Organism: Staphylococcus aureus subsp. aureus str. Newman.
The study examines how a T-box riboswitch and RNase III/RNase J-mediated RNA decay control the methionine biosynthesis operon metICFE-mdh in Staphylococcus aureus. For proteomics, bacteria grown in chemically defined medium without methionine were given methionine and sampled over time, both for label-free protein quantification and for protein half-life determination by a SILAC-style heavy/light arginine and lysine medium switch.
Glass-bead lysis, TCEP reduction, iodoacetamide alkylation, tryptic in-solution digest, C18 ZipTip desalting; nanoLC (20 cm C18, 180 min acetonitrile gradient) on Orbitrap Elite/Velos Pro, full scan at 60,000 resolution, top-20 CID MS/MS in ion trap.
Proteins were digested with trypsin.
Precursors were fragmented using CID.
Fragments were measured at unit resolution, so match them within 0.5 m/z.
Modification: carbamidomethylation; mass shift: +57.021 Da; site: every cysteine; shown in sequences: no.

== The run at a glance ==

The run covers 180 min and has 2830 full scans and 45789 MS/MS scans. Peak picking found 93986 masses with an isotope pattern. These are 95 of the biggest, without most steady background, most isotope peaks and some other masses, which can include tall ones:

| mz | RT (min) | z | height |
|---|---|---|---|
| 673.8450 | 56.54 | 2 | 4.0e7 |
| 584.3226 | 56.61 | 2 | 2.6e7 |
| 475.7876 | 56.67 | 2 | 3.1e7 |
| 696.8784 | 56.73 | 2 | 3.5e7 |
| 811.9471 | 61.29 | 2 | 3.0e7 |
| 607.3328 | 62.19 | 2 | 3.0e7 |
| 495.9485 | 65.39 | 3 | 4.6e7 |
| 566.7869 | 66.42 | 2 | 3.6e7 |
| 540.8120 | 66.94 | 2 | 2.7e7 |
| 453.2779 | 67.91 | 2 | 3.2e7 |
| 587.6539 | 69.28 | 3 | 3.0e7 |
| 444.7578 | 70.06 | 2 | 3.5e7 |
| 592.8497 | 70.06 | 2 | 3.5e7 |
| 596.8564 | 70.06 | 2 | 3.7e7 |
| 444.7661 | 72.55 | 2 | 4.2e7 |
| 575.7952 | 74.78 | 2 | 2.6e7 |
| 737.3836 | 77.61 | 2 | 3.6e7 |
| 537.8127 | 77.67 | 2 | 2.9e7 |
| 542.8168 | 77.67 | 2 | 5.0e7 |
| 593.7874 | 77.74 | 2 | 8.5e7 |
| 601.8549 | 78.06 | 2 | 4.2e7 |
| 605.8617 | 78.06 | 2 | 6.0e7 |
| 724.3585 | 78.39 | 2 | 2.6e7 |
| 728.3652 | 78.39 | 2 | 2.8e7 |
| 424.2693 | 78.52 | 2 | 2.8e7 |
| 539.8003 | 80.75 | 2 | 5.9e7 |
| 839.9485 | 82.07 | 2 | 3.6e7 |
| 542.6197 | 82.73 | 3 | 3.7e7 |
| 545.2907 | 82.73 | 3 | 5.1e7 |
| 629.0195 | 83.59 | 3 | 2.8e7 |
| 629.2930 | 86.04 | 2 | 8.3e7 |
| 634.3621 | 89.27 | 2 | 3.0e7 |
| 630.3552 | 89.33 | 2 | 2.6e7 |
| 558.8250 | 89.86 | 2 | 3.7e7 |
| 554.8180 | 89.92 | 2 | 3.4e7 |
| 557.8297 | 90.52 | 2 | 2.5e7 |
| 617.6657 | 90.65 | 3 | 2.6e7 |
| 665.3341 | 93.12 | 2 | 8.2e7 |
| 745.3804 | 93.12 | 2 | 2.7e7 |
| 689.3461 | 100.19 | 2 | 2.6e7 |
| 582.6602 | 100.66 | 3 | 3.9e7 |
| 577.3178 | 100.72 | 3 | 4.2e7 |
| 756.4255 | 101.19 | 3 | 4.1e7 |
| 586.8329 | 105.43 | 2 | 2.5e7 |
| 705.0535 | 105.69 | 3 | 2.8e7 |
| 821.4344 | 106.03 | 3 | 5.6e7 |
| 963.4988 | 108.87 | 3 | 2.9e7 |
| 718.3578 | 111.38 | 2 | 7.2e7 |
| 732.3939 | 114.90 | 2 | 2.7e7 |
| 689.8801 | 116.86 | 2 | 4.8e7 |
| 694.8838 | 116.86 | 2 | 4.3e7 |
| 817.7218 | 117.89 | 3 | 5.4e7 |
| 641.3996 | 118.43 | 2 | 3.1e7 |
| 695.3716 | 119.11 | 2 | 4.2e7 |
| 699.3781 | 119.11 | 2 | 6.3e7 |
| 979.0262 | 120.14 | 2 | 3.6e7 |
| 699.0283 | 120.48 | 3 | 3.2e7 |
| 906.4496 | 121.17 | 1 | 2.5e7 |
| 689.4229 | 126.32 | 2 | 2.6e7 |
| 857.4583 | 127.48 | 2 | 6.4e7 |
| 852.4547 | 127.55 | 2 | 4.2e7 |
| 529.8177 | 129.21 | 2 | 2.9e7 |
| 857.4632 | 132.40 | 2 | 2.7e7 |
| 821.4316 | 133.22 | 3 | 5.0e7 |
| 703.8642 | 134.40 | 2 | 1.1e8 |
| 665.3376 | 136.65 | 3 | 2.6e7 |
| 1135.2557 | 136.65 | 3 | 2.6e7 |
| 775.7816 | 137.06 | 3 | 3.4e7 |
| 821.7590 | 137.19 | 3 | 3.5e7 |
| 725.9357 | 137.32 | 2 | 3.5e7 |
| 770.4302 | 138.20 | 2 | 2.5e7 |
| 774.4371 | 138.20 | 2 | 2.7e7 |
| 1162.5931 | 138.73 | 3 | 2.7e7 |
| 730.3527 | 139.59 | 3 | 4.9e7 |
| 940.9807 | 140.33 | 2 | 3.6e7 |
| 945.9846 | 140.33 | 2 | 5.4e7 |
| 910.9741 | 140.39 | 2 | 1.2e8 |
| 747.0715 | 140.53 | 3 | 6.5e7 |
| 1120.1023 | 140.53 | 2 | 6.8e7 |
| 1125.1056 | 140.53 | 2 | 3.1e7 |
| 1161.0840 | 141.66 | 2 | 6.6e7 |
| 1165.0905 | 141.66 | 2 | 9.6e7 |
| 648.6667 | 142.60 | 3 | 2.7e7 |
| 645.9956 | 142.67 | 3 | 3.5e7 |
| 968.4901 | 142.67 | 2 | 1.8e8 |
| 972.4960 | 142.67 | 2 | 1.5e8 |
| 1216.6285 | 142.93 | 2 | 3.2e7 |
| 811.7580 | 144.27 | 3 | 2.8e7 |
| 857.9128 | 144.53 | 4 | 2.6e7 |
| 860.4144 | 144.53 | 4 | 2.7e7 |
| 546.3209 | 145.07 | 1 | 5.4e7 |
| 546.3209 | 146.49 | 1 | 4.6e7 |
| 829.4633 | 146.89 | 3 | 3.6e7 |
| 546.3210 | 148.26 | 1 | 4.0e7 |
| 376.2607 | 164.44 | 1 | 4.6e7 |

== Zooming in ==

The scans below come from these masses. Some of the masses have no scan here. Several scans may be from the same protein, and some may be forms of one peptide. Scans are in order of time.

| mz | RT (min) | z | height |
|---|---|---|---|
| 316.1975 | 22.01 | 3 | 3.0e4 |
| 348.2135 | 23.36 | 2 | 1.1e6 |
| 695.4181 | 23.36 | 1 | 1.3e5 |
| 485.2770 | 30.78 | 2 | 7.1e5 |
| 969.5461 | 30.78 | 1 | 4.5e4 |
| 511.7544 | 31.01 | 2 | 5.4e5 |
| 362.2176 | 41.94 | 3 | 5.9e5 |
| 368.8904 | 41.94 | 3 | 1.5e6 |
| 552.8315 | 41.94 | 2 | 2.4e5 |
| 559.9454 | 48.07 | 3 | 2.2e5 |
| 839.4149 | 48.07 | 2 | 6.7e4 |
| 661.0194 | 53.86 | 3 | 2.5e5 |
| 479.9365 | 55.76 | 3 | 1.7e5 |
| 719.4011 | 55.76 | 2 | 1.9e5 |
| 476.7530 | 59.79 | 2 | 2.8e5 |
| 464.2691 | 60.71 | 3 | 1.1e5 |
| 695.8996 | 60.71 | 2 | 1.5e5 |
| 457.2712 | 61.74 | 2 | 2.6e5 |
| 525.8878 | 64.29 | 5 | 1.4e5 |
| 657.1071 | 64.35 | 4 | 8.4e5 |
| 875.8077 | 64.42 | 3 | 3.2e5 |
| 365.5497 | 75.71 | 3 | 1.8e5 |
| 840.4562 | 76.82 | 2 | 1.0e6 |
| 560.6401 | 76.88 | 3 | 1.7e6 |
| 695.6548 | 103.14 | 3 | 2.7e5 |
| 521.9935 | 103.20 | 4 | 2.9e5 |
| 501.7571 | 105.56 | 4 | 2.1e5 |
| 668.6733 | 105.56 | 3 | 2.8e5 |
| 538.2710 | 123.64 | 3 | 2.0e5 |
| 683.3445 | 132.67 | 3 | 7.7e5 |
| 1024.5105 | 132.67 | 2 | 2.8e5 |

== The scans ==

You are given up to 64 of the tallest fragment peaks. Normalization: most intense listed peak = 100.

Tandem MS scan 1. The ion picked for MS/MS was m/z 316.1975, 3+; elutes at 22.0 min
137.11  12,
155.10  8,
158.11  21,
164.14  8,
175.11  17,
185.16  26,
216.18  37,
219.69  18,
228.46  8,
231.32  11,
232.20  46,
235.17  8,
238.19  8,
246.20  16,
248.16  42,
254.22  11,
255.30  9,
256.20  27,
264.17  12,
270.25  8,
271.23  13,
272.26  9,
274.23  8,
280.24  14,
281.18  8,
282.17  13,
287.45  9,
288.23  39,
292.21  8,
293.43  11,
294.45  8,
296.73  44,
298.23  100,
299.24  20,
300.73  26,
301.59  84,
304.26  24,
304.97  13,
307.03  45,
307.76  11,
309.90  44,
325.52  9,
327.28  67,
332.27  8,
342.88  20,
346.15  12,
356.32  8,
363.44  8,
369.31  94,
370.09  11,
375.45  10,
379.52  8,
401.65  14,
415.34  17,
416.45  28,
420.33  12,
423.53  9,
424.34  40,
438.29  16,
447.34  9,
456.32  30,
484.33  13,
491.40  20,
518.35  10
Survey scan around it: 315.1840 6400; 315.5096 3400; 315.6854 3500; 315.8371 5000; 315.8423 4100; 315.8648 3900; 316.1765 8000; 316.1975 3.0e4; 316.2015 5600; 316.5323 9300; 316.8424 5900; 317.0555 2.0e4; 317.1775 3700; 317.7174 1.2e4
Marked peaks: 327.28 y(3); 424.34 y(8)^2+; 456.32 y(4); 256.20 y(2); 185.16 y(1); 491.40 b(5); 246.20 b(5)^2+; 264.17 y(5)^2+; 420.33 b(4); 356.32 y(7)^2+; 164.14 y(3)^2+
Peptide matches:
* VK(+8)ALAEAAR(+10) (99%)

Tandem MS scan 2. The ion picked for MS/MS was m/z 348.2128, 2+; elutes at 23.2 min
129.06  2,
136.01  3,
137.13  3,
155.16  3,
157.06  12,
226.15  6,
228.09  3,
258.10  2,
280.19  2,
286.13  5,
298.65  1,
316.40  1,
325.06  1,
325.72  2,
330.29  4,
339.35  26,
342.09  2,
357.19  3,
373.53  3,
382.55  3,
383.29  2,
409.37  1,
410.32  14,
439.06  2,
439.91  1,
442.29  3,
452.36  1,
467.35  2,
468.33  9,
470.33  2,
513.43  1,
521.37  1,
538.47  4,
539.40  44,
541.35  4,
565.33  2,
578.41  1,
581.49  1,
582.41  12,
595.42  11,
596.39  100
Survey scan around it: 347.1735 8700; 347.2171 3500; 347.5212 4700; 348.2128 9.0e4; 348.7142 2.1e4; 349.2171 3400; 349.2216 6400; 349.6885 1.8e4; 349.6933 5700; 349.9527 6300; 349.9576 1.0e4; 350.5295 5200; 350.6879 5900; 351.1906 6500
Marked peaks: 596.39 y(6); 539.40 y(5); 410.32 y(4); 157.06 b(2); 226.15 y(2); 286.13 b(3); 541.35 b(6); 357.19 b(4); 155.16 y(1); 442.29 a(5); 470.33 b(5); 258.10 a(3)
Peptide matches:
* VGEAIAK(+8) (99%)

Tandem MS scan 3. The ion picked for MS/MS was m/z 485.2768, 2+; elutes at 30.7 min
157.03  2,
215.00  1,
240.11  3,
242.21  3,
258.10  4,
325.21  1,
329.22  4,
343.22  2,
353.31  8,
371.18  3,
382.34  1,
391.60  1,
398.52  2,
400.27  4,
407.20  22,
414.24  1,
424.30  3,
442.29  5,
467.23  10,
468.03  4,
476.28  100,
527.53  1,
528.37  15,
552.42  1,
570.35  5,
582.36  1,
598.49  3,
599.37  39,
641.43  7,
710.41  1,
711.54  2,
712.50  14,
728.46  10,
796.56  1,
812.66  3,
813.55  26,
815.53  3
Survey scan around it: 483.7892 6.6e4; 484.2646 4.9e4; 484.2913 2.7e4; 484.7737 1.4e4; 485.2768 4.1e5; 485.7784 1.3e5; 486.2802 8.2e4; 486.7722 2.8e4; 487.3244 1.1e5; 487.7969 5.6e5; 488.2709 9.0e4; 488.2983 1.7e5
Marked peaks: 476.28 p-H2O^2+; 599.37 y(6); 813.55 y(8); 407.20 y(8)^2+; 528.37 y(5); 712.50 y(7); 728.46 b(8); 353.31 b(4)-H2O; 641.43 b(7); 570.35 b(6); 442.29 b(5); 258.10 b(3); 329.22 y(3); 400.27 y(4); 815.53 b(9); 371.18 b(4); 240.11 b(3)-H2O; 424.30 b(5)-H2O; 242.21 y(2); 157.03 b(2); 710.41 b(8)-H2O
Peptide matches:
* GVTLAQASSK(+8) (99%)

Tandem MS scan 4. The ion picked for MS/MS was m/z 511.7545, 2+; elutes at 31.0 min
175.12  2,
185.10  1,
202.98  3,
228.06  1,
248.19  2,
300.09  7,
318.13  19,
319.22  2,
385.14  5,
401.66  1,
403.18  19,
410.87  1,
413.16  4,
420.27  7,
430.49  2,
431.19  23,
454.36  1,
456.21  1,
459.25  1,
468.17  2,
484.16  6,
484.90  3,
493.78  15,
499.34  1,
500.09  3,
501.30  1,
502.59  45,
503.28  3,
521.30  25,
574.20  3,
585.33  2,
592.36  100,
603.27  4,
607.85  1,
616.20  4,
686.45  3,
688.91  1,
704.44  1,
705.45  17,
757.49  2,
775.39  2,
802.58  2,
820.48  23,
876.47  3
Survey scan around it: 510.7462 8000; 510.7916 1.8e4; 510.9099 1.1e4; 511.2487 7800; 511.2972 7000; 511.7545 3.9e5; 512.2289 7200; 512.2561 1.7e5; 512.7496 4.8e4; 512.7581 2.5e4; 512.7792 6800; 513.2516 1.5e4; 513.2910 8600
Marked peaks: 592.36 y(6); 502.59 p-H2O^2+; 521.30 y(5); 820.48 y(8); 431.19 b(4); 318.13 b(3); 403.18 a(4); 705.45 y(7); 300.09 b(3)-H2O; 420.27 y(4); 484.16 b(5)-H2O; 603.27 b(6); 413.16 b(4)-H2O; 202.98 b(2); 876.47 b(9); 686.45 b(7)-H2O; 175.12 a(2); 775.39 b(8); 248.19 y(2)
Peptide matches:
* DSDIATTATK (99%)

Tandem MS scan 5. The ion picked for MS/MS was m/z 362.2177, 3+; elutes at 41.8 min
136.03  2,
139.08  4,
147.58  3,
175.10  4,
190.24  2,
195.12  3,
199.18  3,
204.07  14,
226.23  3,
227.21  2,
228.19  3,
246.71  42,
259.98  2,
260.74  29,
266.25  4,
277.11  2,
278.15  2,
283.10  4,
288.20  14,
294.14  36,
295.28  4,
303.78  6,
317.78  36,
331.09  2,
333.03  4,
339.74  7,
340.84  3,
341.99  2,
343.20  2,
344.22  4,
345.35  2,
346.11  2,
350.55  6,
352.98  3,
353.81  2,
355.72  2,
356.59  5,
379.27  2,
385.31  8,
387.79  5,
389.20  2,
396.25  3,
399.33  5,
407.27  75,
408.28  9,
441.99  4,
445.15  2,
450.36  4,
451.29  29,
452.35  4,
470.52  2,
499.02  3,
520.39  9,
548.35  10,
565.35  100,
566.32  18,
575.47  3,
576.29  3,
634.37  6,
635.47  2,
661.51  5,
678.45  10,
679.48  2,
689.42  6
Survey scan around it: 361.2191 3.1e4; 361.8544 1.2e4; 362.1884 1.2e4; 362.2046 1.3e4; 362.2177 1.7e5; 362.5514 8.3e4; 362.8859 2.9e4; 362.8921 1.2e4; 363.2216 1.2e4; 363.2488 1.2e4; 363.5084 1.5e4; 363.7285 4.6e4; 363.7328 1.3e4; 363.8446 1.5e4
Marked peaks: 565.35 y(4); 407.27 b(3); 294.14 b(2); 317.78 b(5)^2+; 260.74 b(4)^2+; 451.29 y(3); 566.32 y(4) isotope; 204.07 b(3)^2+; 288.20 y(2); 678.45 y(5); 548.35 y(4)-NH3; 408.28 b(3) isotope; 520.39 b(4); 339.74 y(5)^2+; 634.37 b(5); 399.33 b(6)^2+; 452.35 y(3) isotope; 175.10 y(1); 396.25 y(6)^2+; 136.03 imm Y; 679.48 y(5) isotope; 635.47 b(5) isotope
Peptide matches:
* RHLLNYLR (99%)

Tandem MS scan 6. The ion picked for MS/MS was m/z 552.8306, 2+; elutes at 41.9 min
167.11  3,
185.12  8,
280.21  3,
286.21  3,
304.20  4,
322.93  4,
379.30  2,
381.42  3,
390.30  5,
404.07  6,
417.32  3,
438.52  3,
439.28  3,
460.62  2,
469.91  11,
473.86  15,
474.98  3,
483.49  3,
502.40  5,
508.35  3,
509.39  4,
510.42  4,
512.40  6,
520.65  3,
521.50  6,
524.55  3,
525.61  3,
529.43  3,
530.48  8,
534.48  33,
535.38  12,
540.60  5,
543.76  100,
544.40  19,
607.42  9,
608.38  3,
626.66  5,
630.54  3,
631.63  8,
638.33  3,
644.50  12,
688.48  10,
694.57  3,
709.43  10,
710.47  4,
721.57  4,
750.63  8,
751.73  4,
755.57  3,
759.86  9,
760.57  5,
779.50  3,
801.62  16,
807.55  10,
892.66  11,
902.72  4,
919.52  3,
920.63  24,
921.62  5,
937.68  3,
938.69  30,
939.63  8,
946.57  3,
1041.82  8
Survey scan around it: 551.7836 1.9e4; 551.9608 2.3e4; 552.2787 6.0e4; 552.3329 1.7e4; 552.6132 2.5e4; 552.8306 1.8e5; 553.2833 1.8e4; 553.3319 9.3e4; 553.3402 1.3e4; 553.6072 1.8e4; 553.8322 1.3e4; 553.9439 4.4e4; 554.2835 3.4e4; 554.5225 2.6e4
Marked peaks: 543.76 p-H2O^2+; 938.69 y(7); 920.63 b(7); 801.62 y(6); 644.50 b(5); 469.91 y(7)^2+; 892.66 a(7); 807.55 b(6); 688.48 y(5); 530.48 b(4); 185.12 y(1); 939.63 y(7) isotope; 512.40 b(4)-H2O; 502.40 a(4); 304.20 b(2); 286.21 b(2)-H2O; 417.32 b(3)
Peptide matches:
* R(+10)HLLNYLR(+10) (99%)

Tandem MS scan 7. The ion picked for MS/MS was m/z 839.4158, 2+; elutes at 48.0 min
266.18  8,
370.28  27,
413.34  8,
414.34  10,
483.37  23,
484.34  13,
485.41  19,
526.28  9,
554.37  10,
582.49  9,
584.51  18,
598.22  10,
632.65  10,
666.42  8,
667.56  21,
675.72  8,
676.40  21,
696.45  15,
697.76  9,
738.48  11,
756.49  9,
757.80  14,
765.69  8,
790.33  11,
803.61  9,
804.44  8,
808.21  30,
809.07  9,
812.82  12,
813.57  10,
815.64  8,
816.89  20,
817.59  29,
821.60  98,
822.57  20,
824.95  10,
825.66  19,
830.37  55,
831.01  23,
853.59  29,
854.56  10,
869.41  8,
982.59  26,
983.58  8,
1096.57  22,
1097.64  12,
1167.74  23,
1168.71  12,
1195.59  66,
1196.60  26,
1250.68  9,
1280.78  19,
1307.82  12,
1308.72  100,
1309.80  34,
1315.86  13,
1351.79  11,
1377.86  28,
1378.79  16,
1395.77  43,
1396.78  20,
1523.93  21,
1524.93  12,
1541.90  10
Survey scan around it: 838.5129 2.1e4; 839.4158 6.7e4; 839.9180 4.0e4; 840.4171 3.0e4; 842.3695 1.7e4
Marked peaks: 1308.72 b(11); 1195.59 b(10); 830.37 p-H2O^2+; 1395.77 b(12); 1309.80 b(11) isotope; 853.59 b(7); 370.28 y(3); 1196.60 b(10) isotope; 982.59 b(8); 483.37 y(4); 1096.57 b(9); 1523.93 b(13); 676.40 y(12)^2+; 1396.78 b(12) isotope; 485.41 b(4); 825.66 y(7); 696.45 y(6); 1524.93 b(13) isotope; 1097.64 b(9) isotope; 738.48 b(6); 1351.79 y(12); 554.37 b(5)-H2O; 854.56 b(7) isotope; 1250.68 y(11); 582.49 y(5); 983.58 b(8) isotope; 413.34 y(7)^2+; 266.18 y(2)-NH3
Peptide matches:
* YYTGSR(+10)DENVLSQK(+8) (99%)

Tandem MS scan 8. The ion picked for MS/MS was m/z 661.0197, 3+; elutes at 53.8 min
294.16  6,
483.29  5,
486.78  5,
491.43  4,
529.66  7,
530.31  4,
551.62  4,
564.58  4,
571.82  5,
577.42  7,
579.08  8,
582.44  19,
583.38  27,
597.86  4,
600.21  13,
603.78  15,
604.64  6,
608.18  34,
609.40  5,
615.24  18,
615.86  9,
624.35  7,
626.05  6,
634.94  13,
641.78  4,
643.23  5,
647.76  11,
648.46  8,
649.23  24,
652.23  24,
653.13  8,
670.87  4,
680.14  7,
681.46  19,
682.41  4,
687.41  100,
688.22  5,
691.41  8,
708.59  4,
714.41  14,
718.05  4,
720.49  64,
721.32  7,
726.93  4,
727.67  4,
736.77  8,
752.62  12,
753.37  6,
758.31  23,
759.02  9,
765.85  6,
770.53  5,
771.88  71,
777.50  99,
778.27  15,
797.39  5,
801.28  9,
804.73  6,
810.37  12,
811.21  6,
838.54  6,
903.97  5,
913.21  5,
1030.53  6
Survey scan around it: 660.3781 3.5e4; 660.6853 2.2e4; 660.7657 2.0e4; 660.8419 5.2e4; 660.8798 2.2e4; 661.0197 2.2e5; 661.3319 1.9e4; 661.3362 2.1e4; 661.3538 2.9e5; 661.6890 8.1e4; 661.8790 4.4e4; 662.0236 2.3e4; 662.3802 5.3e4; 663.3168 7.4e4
Marked peaks: 777.50 b(16)^2+; 583.38 y(6)-NH3; 582.44 y(6)-H2O; 634.94 b(13)^2+; 600.21 y(6); 810.37 y(8)-H2O; 691.41 b(14)^2+; 624.35 b(7)-NH3; 577.42 b(12)^2+; 811.21 y(8)-H2O isotope; 1030.53 y(10); 770.53 y(15)^2+; 913.21 y(18)^2+; 726.93 b(15)^2+; 670.87 y(13)^2+
Peptide matches:
* GVTLAQASSK(+8)DSDIATTATK(+8) (99%)

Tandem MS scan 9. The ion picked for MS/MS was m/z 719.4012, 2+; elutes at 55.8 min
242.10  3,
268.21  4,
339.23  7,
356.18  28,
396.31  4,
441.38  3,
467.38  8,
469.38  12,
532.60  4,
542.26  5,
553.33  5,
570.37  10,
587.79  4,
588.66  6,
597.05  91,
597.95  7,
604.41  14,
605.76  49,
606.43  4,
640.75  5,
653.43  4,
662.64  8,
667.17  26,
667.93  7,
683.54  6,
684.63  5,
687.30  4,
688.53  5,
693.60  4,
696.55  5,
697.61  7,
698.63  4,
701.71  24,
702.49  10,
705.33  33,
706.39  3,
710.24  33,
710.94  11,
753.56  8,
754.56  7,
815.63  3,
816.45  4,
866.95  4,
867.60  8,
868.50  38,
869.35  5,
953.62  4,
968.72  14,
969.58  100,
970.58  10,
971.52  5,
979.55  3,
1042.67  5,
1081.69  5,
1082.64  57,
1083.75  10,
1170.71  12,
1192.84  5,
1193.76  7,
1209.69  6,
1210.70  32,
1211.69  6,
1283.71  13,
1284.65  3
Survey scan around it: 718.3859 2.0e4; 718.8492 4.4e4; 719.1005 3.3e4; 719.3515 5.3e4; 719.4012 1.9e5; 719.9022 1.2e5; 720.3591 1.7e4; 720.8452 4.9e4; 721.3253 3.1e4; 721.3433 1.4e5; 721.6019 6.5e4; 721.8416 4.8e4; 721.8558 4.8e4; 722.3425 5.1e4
Marked peaks: 969.58 y(8); 597.05 y(10)-H2O^2+; 1082.64 y(9); 605.76 y(10)^2+; 868.50 y(7); 710.24 p-H2O^2+; 705.33 y(6); 1210.70 y(10); 356.18 b(3); 604.41 y(5); 1283.71 b(11); 469.38 b(4); 1170.71 b(10); 970.58 y(8) isotope; 570.37 b(5); 1083.75 y(9) isotope; 467.38 y(4); 1193.76 y(10)-NH3; 339.23 b(3)-NH3; 1211.69 y(10) isotope; 553.33 b(5)-NH3; 971.52 b(8); 869.35 y(7) isotope; 1042.67 b(9); 816.45 b(7)-H2O; 953.62 b(8)-H2O; 268.21 y(2); 396.31 y(3); 706.39 y(6) isotope; 1284.65 b(11) isotope; 441.38 a(4)
Peptide matches:
* NIQITYTHAQLK(+8) (99%)

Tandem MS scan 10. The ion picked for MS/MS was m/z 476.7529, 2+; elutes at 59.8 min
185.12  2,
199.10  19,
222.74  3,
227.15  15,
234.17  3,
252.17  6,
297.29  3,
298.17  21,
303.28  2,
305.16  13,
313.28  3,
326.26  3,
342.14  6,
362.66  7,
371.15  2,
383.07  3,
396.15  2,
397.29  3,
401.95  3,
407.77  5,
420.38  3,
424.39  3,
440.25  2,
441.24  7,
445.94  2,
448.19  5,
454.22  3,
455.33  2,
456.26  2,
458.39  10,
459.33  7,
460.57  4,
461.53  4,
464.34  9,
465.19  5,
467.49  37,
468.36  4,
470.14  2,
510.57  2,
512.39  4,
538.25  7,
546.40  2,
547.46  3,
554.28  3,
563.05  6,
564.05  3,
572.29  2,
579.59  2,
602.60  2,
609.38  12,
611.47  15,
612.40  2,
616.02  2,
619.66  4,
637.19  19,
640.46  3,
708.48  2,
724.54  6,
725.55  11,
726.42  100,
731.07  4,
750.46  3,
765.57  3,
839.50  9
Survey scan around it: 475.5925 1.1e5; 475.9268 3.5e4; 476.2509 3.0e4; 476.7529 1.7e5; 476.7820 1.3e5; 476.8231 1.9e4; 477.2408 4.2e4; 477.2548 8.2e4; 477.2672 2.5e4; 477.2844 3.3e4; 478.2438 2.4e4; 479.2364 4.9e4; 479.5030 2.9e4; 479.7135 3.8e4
Marked peaks: 467.49 p-H2O^2+; 298.17 y(2); 637.19 b(6)-H2O; 305.16 y(5)^2+; 609.38 y(5); 538.25 b(5)-H2O; 441.24 b(4); 724.54 y(6); 512.39 y(4); 326.26 b(3)-H2O; 397.29 y(3); 750.46 b(7)-H2O; 185.12 y(1)
Peptide matches:
* EVDPDVLR(+10) (99%)

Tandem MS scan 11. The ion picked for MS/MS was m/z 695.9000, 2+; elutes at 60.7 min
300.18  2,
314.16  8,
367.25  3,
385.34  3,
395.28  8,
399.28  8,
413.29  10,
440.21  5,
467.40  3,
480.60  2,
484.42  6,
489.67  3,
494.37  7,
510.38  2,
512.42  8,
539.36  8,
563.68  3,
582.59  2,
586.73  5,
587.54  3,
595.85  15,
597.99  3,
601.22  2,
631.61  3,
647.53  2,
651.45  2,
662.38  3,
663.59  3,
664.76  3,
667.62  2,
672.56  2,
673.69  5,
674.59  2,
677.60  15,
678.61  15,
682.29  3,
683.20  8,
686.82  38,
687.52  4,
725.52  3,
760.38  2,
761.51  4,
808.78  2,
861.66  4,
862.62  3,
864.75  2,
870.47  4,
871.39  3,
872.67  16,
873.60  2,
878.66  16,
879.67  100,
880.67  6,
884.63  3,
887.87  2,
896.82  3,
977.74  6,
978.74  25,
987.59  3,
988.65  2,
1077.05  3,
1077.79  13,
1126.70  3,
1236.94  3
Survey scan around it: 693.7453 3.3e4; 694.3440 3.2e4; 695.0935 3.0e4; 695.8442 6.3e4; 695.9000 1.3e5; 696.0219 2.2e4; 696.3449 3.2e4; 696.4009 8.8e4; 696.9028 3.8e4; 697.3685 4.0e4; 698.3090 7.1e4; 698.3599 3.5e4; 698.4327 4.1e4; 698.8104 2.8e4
Marked peaks: 879.67 y(7); 686.82 p-H2O^2+; 978.74 y(8); 595.85 y(10)^2+; 1077.79 y(9); 413.29 b(4); 395.28 b(4)-H2O; 512.42 b(5); 314.16 b(3); 494.37 b(5)-H2O; 880.67 y(7) isotope; 484.42 a(5); 861.66 y(7)-H2O; 367.25 y(3)-NH3; 1236.94 b(11); 385.34 a(4)
Peptide matches:
* EAIVVPVYK(+8)NDK(+8) (99%)

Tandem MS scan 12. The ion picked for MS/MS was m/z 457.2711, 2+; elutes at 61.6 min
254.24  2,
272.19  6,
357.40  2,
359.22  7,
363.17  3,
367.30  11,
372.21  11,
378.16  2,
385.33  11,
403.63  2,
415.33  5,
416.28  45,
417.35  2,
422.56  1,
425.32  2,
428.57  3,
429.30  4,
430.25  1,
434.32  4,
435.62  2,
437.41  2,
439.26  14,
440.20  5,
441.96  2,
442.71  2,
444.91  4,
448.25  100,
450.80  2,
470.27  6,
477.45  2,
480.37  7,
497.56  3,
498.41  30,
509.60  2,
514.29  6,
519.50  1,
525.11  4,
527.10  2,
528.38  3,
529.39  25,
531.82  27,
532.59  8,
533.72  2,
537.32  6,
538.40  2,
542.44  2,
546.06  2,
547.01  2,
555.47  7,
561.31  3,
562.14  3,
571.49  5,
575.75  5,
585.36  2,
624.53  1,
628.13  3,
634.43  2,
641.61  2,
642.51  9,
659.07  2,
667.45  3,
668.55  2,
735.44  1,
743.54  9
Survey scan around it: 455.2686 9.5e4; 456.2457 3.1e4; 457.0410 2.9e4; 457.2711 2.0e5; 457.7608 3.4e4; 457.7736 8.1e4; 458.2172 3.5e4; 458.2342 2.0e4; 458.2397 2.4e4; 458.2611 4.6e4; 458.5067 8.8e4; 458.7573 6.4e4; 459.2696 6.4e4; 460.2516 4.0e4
Marked peaks: 448.25 p-H2O^2+; 416.28 y(4); 498.41 b(5); 529.39 y(5); 367.30 b(4)-H2O; 385.33 b(4); 372.21 y(7)^2+; 743.54 y(7); 642.51 y(6) or b(7); 555.47 b(6); 359.22 y(3); 480.37 b(5)-H2O; 537.32 b(6)-H2O; 538.40 b(6)-H2O isotope; 417.35 y(4) isotope
Peptide matches:
* GLTLIGSSR(+10) (99%)

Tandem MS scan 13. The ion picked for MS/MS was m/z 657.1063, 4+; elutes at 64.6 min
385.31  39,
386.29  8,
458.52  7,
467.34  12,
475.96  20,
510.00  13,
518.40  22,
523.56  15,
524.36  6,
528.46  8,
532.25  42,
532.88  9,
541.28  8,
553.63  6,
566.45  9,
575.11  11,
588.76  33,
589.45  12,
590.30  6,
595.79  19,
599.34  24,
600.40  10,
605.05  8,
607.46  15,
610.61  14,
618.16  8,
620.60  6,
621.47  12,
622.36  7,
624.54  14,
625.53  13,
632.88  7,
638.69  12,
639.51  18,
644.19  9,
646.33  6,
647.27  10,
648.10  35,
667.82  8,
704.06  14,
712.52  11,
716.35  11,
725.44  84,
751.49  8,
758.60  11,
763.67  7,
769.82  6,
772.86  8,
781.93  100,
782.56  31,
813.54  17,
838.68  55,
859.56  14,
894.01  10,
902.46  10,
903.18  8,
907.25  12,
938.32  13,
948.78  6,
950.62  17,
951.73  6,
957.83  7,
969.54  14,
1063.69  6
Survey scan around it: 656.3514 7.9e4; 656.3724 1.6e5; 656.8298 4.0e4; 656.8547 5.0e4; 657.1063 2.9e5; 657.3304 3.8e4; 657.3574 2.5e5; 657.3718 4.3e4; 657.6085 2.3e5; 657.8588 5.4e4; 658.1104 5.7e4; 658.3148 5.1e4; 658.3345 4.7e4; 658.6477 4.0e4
Relative to scan 3, this peptide measures about 1655.86 Da heavier. Shared peaks include that scan's y(5), y(6), y(7) and y(8).
Marked peaks: 781.93 y(15)^2+; 725.44 y(14)^2+; 838.68 y(16)^2+; 532.25 b(9)^2+; 588.76 b(10)^2+; 599.34 y(6); 475.96 b(8)^2+; 950.62 b(8); 813.54 y(8); 704.06 b(12)^2+; 969.54 y(10); 610.61 y(12)^2+; 938.32 y(18)^2+; 907.25 b(16)^2+; 712.52 y(7); 902.46 y(17)^2+; 600.40 y(6) isotope; 751.49 b(6); 667.82 y(13)^2+; 528.46 y(5); 763.67 y(21)^3+; 957.83 b(17)^2+; 951.73 b(8) isotope; 646.33 b(11)^2+; 1063.69 b(9)
Peptide matches:
* SNK(+8)HIYAQIIDDNK(+8)GVTLAQASSK(+8) (99%)

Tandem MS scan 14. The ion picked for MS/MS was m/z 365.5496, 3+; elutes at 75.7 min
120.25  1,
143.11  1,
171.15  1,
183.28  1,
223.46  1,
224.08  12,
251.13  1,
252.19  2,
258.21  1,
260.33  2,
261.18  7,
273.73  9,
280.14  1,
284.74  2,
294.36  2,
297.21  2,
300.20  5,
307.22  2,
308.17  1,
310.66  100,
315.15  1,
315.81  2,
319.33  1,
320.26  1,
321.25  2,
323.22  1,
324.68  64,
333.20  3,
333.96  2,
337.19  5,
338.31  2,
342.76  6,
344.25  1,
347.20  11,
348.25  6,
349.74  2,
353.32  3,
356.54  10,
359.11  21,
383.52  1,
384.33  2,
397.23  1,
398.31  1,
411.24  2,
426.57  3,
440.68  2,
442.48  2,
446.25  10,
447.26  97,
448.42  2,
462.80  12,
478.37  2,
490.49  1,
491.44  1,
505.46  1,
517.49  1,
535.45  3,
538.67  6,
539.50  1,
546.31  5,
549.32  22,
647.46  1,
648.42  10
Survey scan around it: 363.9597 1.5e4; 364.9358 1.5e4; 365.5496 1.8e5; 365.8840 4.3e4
Marked peaks: 447.26 y(3); 324.68 b(6)^2+; 549.32 b(5); 224.08 y(3)^2+; 462.80 y(7)^2+; 648.42 b(6); 273.73 y(4)^2+; 300.20 y(2); 546.31 y(4); 321.25 y(5)-H2O^2+; 315.81 b(6)-H2O^2+; 448.42 y(3) isotope
Peptide matches:
* GIK(+8)EIVFDR(+10) (98%)

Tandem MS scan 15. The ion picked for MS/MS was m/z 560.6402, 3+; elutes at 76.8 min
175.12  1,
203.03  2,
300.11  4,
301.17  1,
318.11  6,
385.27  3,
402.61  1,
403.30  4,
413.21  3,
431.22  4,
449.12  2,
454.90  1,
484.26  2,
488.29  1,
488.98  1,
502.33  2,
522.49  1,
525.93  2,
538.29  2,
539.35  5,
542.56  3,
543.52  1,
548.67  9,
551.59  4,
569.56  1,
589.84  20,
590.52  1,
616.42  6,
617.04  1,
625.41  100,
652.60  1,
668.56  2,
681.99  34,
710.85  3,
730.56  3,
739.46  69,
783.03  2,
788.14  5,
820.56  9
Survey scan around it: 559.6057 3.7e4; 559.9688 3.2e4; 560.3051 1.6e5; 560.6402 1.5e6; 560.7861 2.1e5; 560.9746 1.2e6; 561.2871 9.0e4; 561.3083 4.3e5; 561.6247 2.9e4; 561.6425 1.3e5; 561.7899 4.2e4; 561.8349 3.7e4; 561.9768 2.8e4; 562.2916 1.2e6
Marked peaks: 625.41 y(12)^2+; 739.46 y(14)^2+; 681.99 y(13)^2+; 589.84 y(11)^2+; 318.11 b(3); 616.42 y(12)-H2O^2+; 539.35 y(10)^2+; 431.22 b(4); 300.11 b(3)-H2O; 730.56 y(14)-H2O^2+; 413.21 b(4)-H2O; 484.26 b(5)-H2O; 502.33 b(5)
Peptide matches:
* DSDIATTATK(+8)VELATK(+8) (99%)

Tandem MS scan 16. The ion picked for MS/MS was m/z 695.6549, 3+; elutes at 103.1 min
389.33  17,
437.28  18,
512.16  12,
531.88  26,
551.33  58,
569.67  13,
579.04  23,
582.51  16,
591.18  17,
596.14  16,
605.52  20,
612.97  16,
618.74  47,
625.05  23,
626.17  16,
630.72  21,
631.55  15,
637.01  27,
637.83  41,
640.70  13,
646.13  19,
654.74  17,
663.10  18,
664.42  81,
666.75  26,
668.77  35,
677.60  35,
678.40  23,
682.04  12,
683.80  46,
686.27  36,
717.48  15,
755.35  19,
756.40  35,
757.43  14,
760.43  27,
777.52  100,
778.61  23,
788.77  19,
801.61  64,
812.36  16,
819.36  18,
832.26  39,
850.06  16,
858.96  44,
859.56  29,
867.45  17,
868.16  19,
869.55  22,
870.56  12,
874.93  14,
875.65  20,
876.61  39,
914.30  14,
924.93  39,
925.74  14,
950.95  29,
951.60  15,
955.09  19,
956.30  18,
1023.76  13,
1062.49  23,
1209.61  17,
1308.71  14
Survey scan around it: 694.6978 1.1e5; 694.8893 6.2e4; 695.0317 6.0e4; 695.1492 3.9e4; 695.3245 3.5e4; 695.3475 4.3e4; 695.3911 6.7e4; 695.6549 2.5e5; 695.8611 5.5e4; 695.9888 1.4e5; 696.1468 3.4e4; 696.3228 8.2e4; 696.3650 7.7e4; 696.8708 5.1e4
Marked peaks: 777.52 y(6); 664.42 y(5); 801.61 y(13)^2+; 551.33 y(4); 618.74 y(15)^3+; 858.96 y(14)^2+; 637.83 y(16)^3+; 876.61 y(7); 950.95 b(17)^2+; 760.43 y(6)-NH3; 531.88 b(10)^2+; 1062.49 b(10); 778.61 y(6) isotope; 605.52 b(11)^2+; 819.36 b(8); 437.28 y(3); 1209.61 b(11); 389.33 y(6)^2+; 1308.71 b(12); 1023.76 y(8)
Peptide matches:
* SSGHDGFMQDFVLLNHDR(+10) (99%)

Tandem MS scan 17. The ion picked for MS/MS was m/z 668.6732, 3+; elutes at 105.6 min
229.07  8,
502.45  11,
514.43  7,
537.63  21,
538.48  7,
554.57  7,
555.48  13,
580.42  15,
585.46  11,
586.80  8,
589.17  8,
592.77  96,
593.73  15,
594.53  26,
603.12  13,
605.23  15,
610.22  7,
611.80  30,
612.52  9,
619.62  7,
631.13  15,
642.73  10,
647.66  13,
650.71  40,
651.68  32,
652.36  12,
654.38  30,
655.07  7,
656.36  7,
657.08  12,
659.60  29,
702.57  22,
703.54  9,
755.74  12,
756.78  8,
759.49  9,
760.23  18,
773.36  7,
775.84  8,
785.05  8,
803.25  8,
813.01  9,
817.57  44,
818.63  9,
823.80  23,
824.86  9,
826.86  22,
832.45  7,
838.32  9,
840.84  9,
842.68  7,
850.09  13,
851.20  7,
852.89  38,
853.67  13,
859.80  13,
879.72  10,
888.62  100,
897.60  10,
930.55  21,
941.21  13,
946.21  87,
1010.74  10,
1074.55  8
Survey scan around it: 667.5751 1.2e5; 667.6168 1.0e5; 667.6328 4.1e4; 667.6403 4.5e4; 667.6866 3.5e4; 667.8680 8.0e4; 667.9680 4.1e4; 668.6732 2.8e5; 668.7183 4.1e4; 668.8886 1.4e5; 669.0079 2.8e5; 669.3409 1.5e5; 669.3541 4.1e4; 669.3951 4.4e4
Marked peaks: 888.62 y(15)^2+ or b(8); 592.77 y(15)^3+; 946.21 y(16)^2+; 817.57 y(6); 852.89 y(14)^2+; 594.53 b(11)^2+; 702.57 y(5); 930.55 y(7); 760.23 y(12)^2+; 555.48 y(4); 502.45 b(9)^2+; 585.46 b(11)-H2O^2+; 818.63 y(6) isotope; 703.54 y(5) isotope; 759.49 b(7); 229.07 b(2); 1074.55 b(10); 775.84 b(14)^2+; 832.45 b(15)^2+
Peptide matches:
* IDAGEHK(+8)EDALDFTLWK(+8) (99%)

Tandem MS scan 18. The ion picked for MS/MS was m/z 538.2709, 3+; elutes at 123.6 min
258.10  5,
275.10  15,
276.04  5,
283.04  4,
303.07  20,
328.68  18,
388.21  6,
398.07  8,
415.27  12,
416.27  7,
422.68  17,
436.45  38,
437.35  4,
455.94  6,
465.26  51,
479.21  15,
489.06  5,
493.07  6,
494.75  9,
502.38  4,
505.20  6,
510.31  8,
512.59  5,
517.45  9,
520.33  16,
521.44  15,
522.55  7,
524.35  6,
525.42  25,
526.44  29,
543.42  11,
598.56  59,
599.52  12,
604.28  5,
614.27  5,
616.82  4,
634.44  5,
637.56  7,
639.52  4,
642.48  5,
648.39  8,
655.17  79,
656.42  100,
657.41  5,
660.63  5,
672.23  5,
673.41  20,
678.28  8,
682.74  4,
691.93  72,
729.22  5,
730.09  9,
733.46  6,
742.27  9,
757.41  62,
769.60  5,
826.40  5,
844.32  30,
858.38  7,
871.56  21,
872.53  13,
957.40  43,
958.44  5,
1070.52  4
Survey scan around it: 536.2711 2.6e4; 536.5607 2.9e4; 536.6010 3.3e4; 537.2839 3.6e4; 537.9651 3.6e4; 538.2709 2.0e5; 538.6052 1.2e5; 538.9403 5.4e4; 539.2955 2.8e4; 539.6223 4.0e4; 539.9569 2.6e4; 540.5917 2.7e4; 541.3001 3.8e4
Marked peaks: 656.42 y(5); 691.93 y(11)^2+; 757.41 y(12)^2+; 465.26 b(4)-H2O; 957.40 b(8); 844.32 b(7); 525.42 y(4)-H2O; 673.41 b(11)^2+; 328.68 y(5)^2+; 422.68 b(7)^2+; 479.21 b(8)^2+; 415.27 y(3); 543.42 y(4); 730.09 b(12)^2+; 614.27 b(5); 729.22 b(6); 657.41 y(5) isotope; 958.44 b(8) isotope; 769.60 y(6); 634.44 y(10)^2+; 1070.52 b(9)
Peptide matches:
* VMDHMDDIIQFIK(+8) (99%)

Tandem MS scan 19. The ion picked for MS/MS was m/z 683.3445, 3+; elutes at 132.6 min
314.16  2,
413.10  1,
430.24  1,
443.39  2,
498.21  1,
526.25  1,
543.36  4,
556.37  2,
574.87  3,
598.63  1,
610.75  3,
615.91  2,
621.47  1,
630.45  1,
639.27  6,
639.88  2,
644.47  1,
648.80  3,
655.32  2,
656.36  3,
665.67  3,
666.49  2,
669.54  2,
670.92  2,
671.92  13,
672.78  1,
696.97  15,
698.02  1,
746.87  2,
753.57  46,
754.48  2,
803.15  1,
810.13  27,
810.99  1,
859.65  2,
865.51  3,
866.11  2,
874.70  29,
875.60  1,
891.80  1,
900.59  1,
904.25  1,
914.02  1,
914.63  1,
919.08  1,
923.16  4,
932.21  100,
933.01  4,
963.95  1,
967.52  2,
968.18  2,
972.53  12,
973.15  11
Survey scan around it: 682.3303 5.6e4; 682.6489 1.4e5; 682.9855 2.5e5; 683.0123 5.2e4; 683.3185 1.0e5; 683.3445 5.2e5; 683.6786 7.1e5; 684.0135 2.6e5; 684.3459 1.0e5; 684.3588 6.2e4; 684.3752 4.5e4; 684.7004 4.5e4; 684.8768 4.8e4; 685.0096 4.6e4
Marked peaks: 932.21 y(15)^2+; 753.57 y(12)^2+; 874.70 y(14)^2+; 810.13 y(13)^2+; 696.97 y(11)^2+; 923.16 y(15)-H2O^2+; 543.36 b(5); 574.87 y(9)^2+; 865.51 y(14)-H2O^2+; 656.36 b(6); 556.37 y(4); 314.16 y(2); 669.54 y(5); 967.52 y(16)^2+
Peptide matches:
* NADELLDEDVEK(+8)LIEER(+10) (99%)

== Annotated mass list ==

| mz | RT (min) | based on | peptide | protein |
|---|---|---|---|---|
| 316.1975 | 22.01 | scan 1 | VK(+8)ALAEAAR(+10) | rplR |
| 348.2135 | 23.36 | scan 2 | VGEAIAK(+8) | rplR |
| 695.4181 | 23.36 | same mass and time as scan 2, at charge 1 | VGEAIAK(+8) | rplR |
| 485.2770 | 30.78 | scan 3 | GVTLAQASSK(+8) | rplR |
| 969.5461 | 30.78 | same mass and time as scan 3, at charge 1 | GVTLAQASSK(+8) | rplR |
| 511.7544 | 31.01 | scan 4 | DSDIATTATK | rplR |
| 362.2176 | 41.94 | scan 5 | RHLLNYLR | rpsO |
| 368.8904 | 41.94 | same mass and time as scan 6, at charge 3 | R(+10)HLLNYLR(+10) | rpsO |
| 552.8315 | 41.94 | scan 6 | R(+10)HLLNYLR(+10) | rpsO |
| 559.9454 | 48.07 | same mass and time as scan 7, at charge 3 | YYTGSR(+10)DENVLSQK(+8) | tarJ |
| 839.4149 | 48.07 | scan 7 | YYTGSR(+10)DENVLSQK(+8) | tarJ |
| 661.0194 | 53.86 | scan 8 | GVTLAQASSK(+8)DSDIATTATK(+8) | rplR |
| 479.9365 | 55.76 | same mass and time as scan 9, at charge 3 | NIQITYTHAQLK(+8) | DUF1806 family protein (A0A0H3K6H0) |
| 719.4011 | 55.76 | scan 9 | NIQITYTHAQLK(+8) | DUF1806 family protein (A0A0H3K6H0) |
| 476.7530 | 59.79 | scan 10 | EVDPDVLR(+10) | cysS |
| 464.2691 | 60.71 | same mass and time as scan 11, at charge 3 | EAIVVPVYK(+8)NDK(+8) | dltA |
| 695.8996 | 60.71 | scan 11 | EAIVVPVYK(+8)NDK(+8) | dltA |
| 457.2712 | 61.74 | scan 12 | GLTLIGSSR(+10) | tarJ |
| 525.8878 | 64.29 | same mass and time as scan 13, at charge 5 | SNK(+8)HIYAQIIDDNK(+8)GVTLAQASSK(+8) | rplR |
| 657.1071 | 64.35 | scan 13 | SNK(+8)HIYAQIIDDNK(+8)GVTLAQASSK(+8) | rplR |
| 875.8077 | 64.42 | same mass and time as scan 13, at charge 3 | SNK(+8)HIYAQIIDDNK(+8)GVTLAQASSK(+8) | rplR |
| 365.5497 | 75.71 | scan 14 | GIK(+8)EIVFDR(+10) | rplR |
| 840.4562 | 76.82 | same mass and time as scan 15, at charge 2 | DSDIATTATK(+8)VELATK(+8) | rplR |
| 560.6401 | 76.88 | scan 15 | DSDIATTATK(+8)VELATK(+8) | rplR |
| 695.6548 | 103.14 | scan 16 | SSGHDGFMQDFVLLNHDR(+10) | tarJ |
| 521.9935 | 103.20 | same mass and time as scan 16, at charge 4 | SSGHDGFMQDFVLLNHDR(+10) | tarJ |
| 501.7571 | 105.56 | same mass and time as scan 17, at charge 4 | IDAGEHK(+8)EDALDFTLWK(+8) | cysS |
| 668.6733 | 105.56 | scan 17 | IDAGEHK(+8)EDALDFTLWK(+8) | cysS |
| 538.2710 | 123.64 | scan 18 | VMDHMDDIIQFIK(+8) | cysS |
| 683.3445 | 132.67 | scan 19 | NADELLDEDVEK(+8)LIEER(+10) | cysS |
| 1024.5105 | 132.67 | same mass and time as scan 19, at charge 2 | NADELLDEDVEK(+8)LIEER(+10) | cysS |

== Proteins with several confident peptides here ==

- Scans 1, 2, 3, 4, 8, 13, 14 and 15: 8 peptides of Large ribosomal subunit protein uL18 (rplR, A6QJ76). These scans cover residues 36-82, 88-96 and 105-113 of its 119 residues.
- Scans 7, 12 and 16: 3 peptides of Ribulose-5-phosphate reductase (tarJ, A0A0H3K5U9). These scans cover residues 44-57, 110-127 and 273-281 of its 341 residues.
- Scans 10, 17, 18 and 19: 4 peptides of Cysteine--tRNA ligase (cysS, A6QEI2). These scans cover residues 114-126, 168-184, 282-289 and 412-428 of its 466 residues.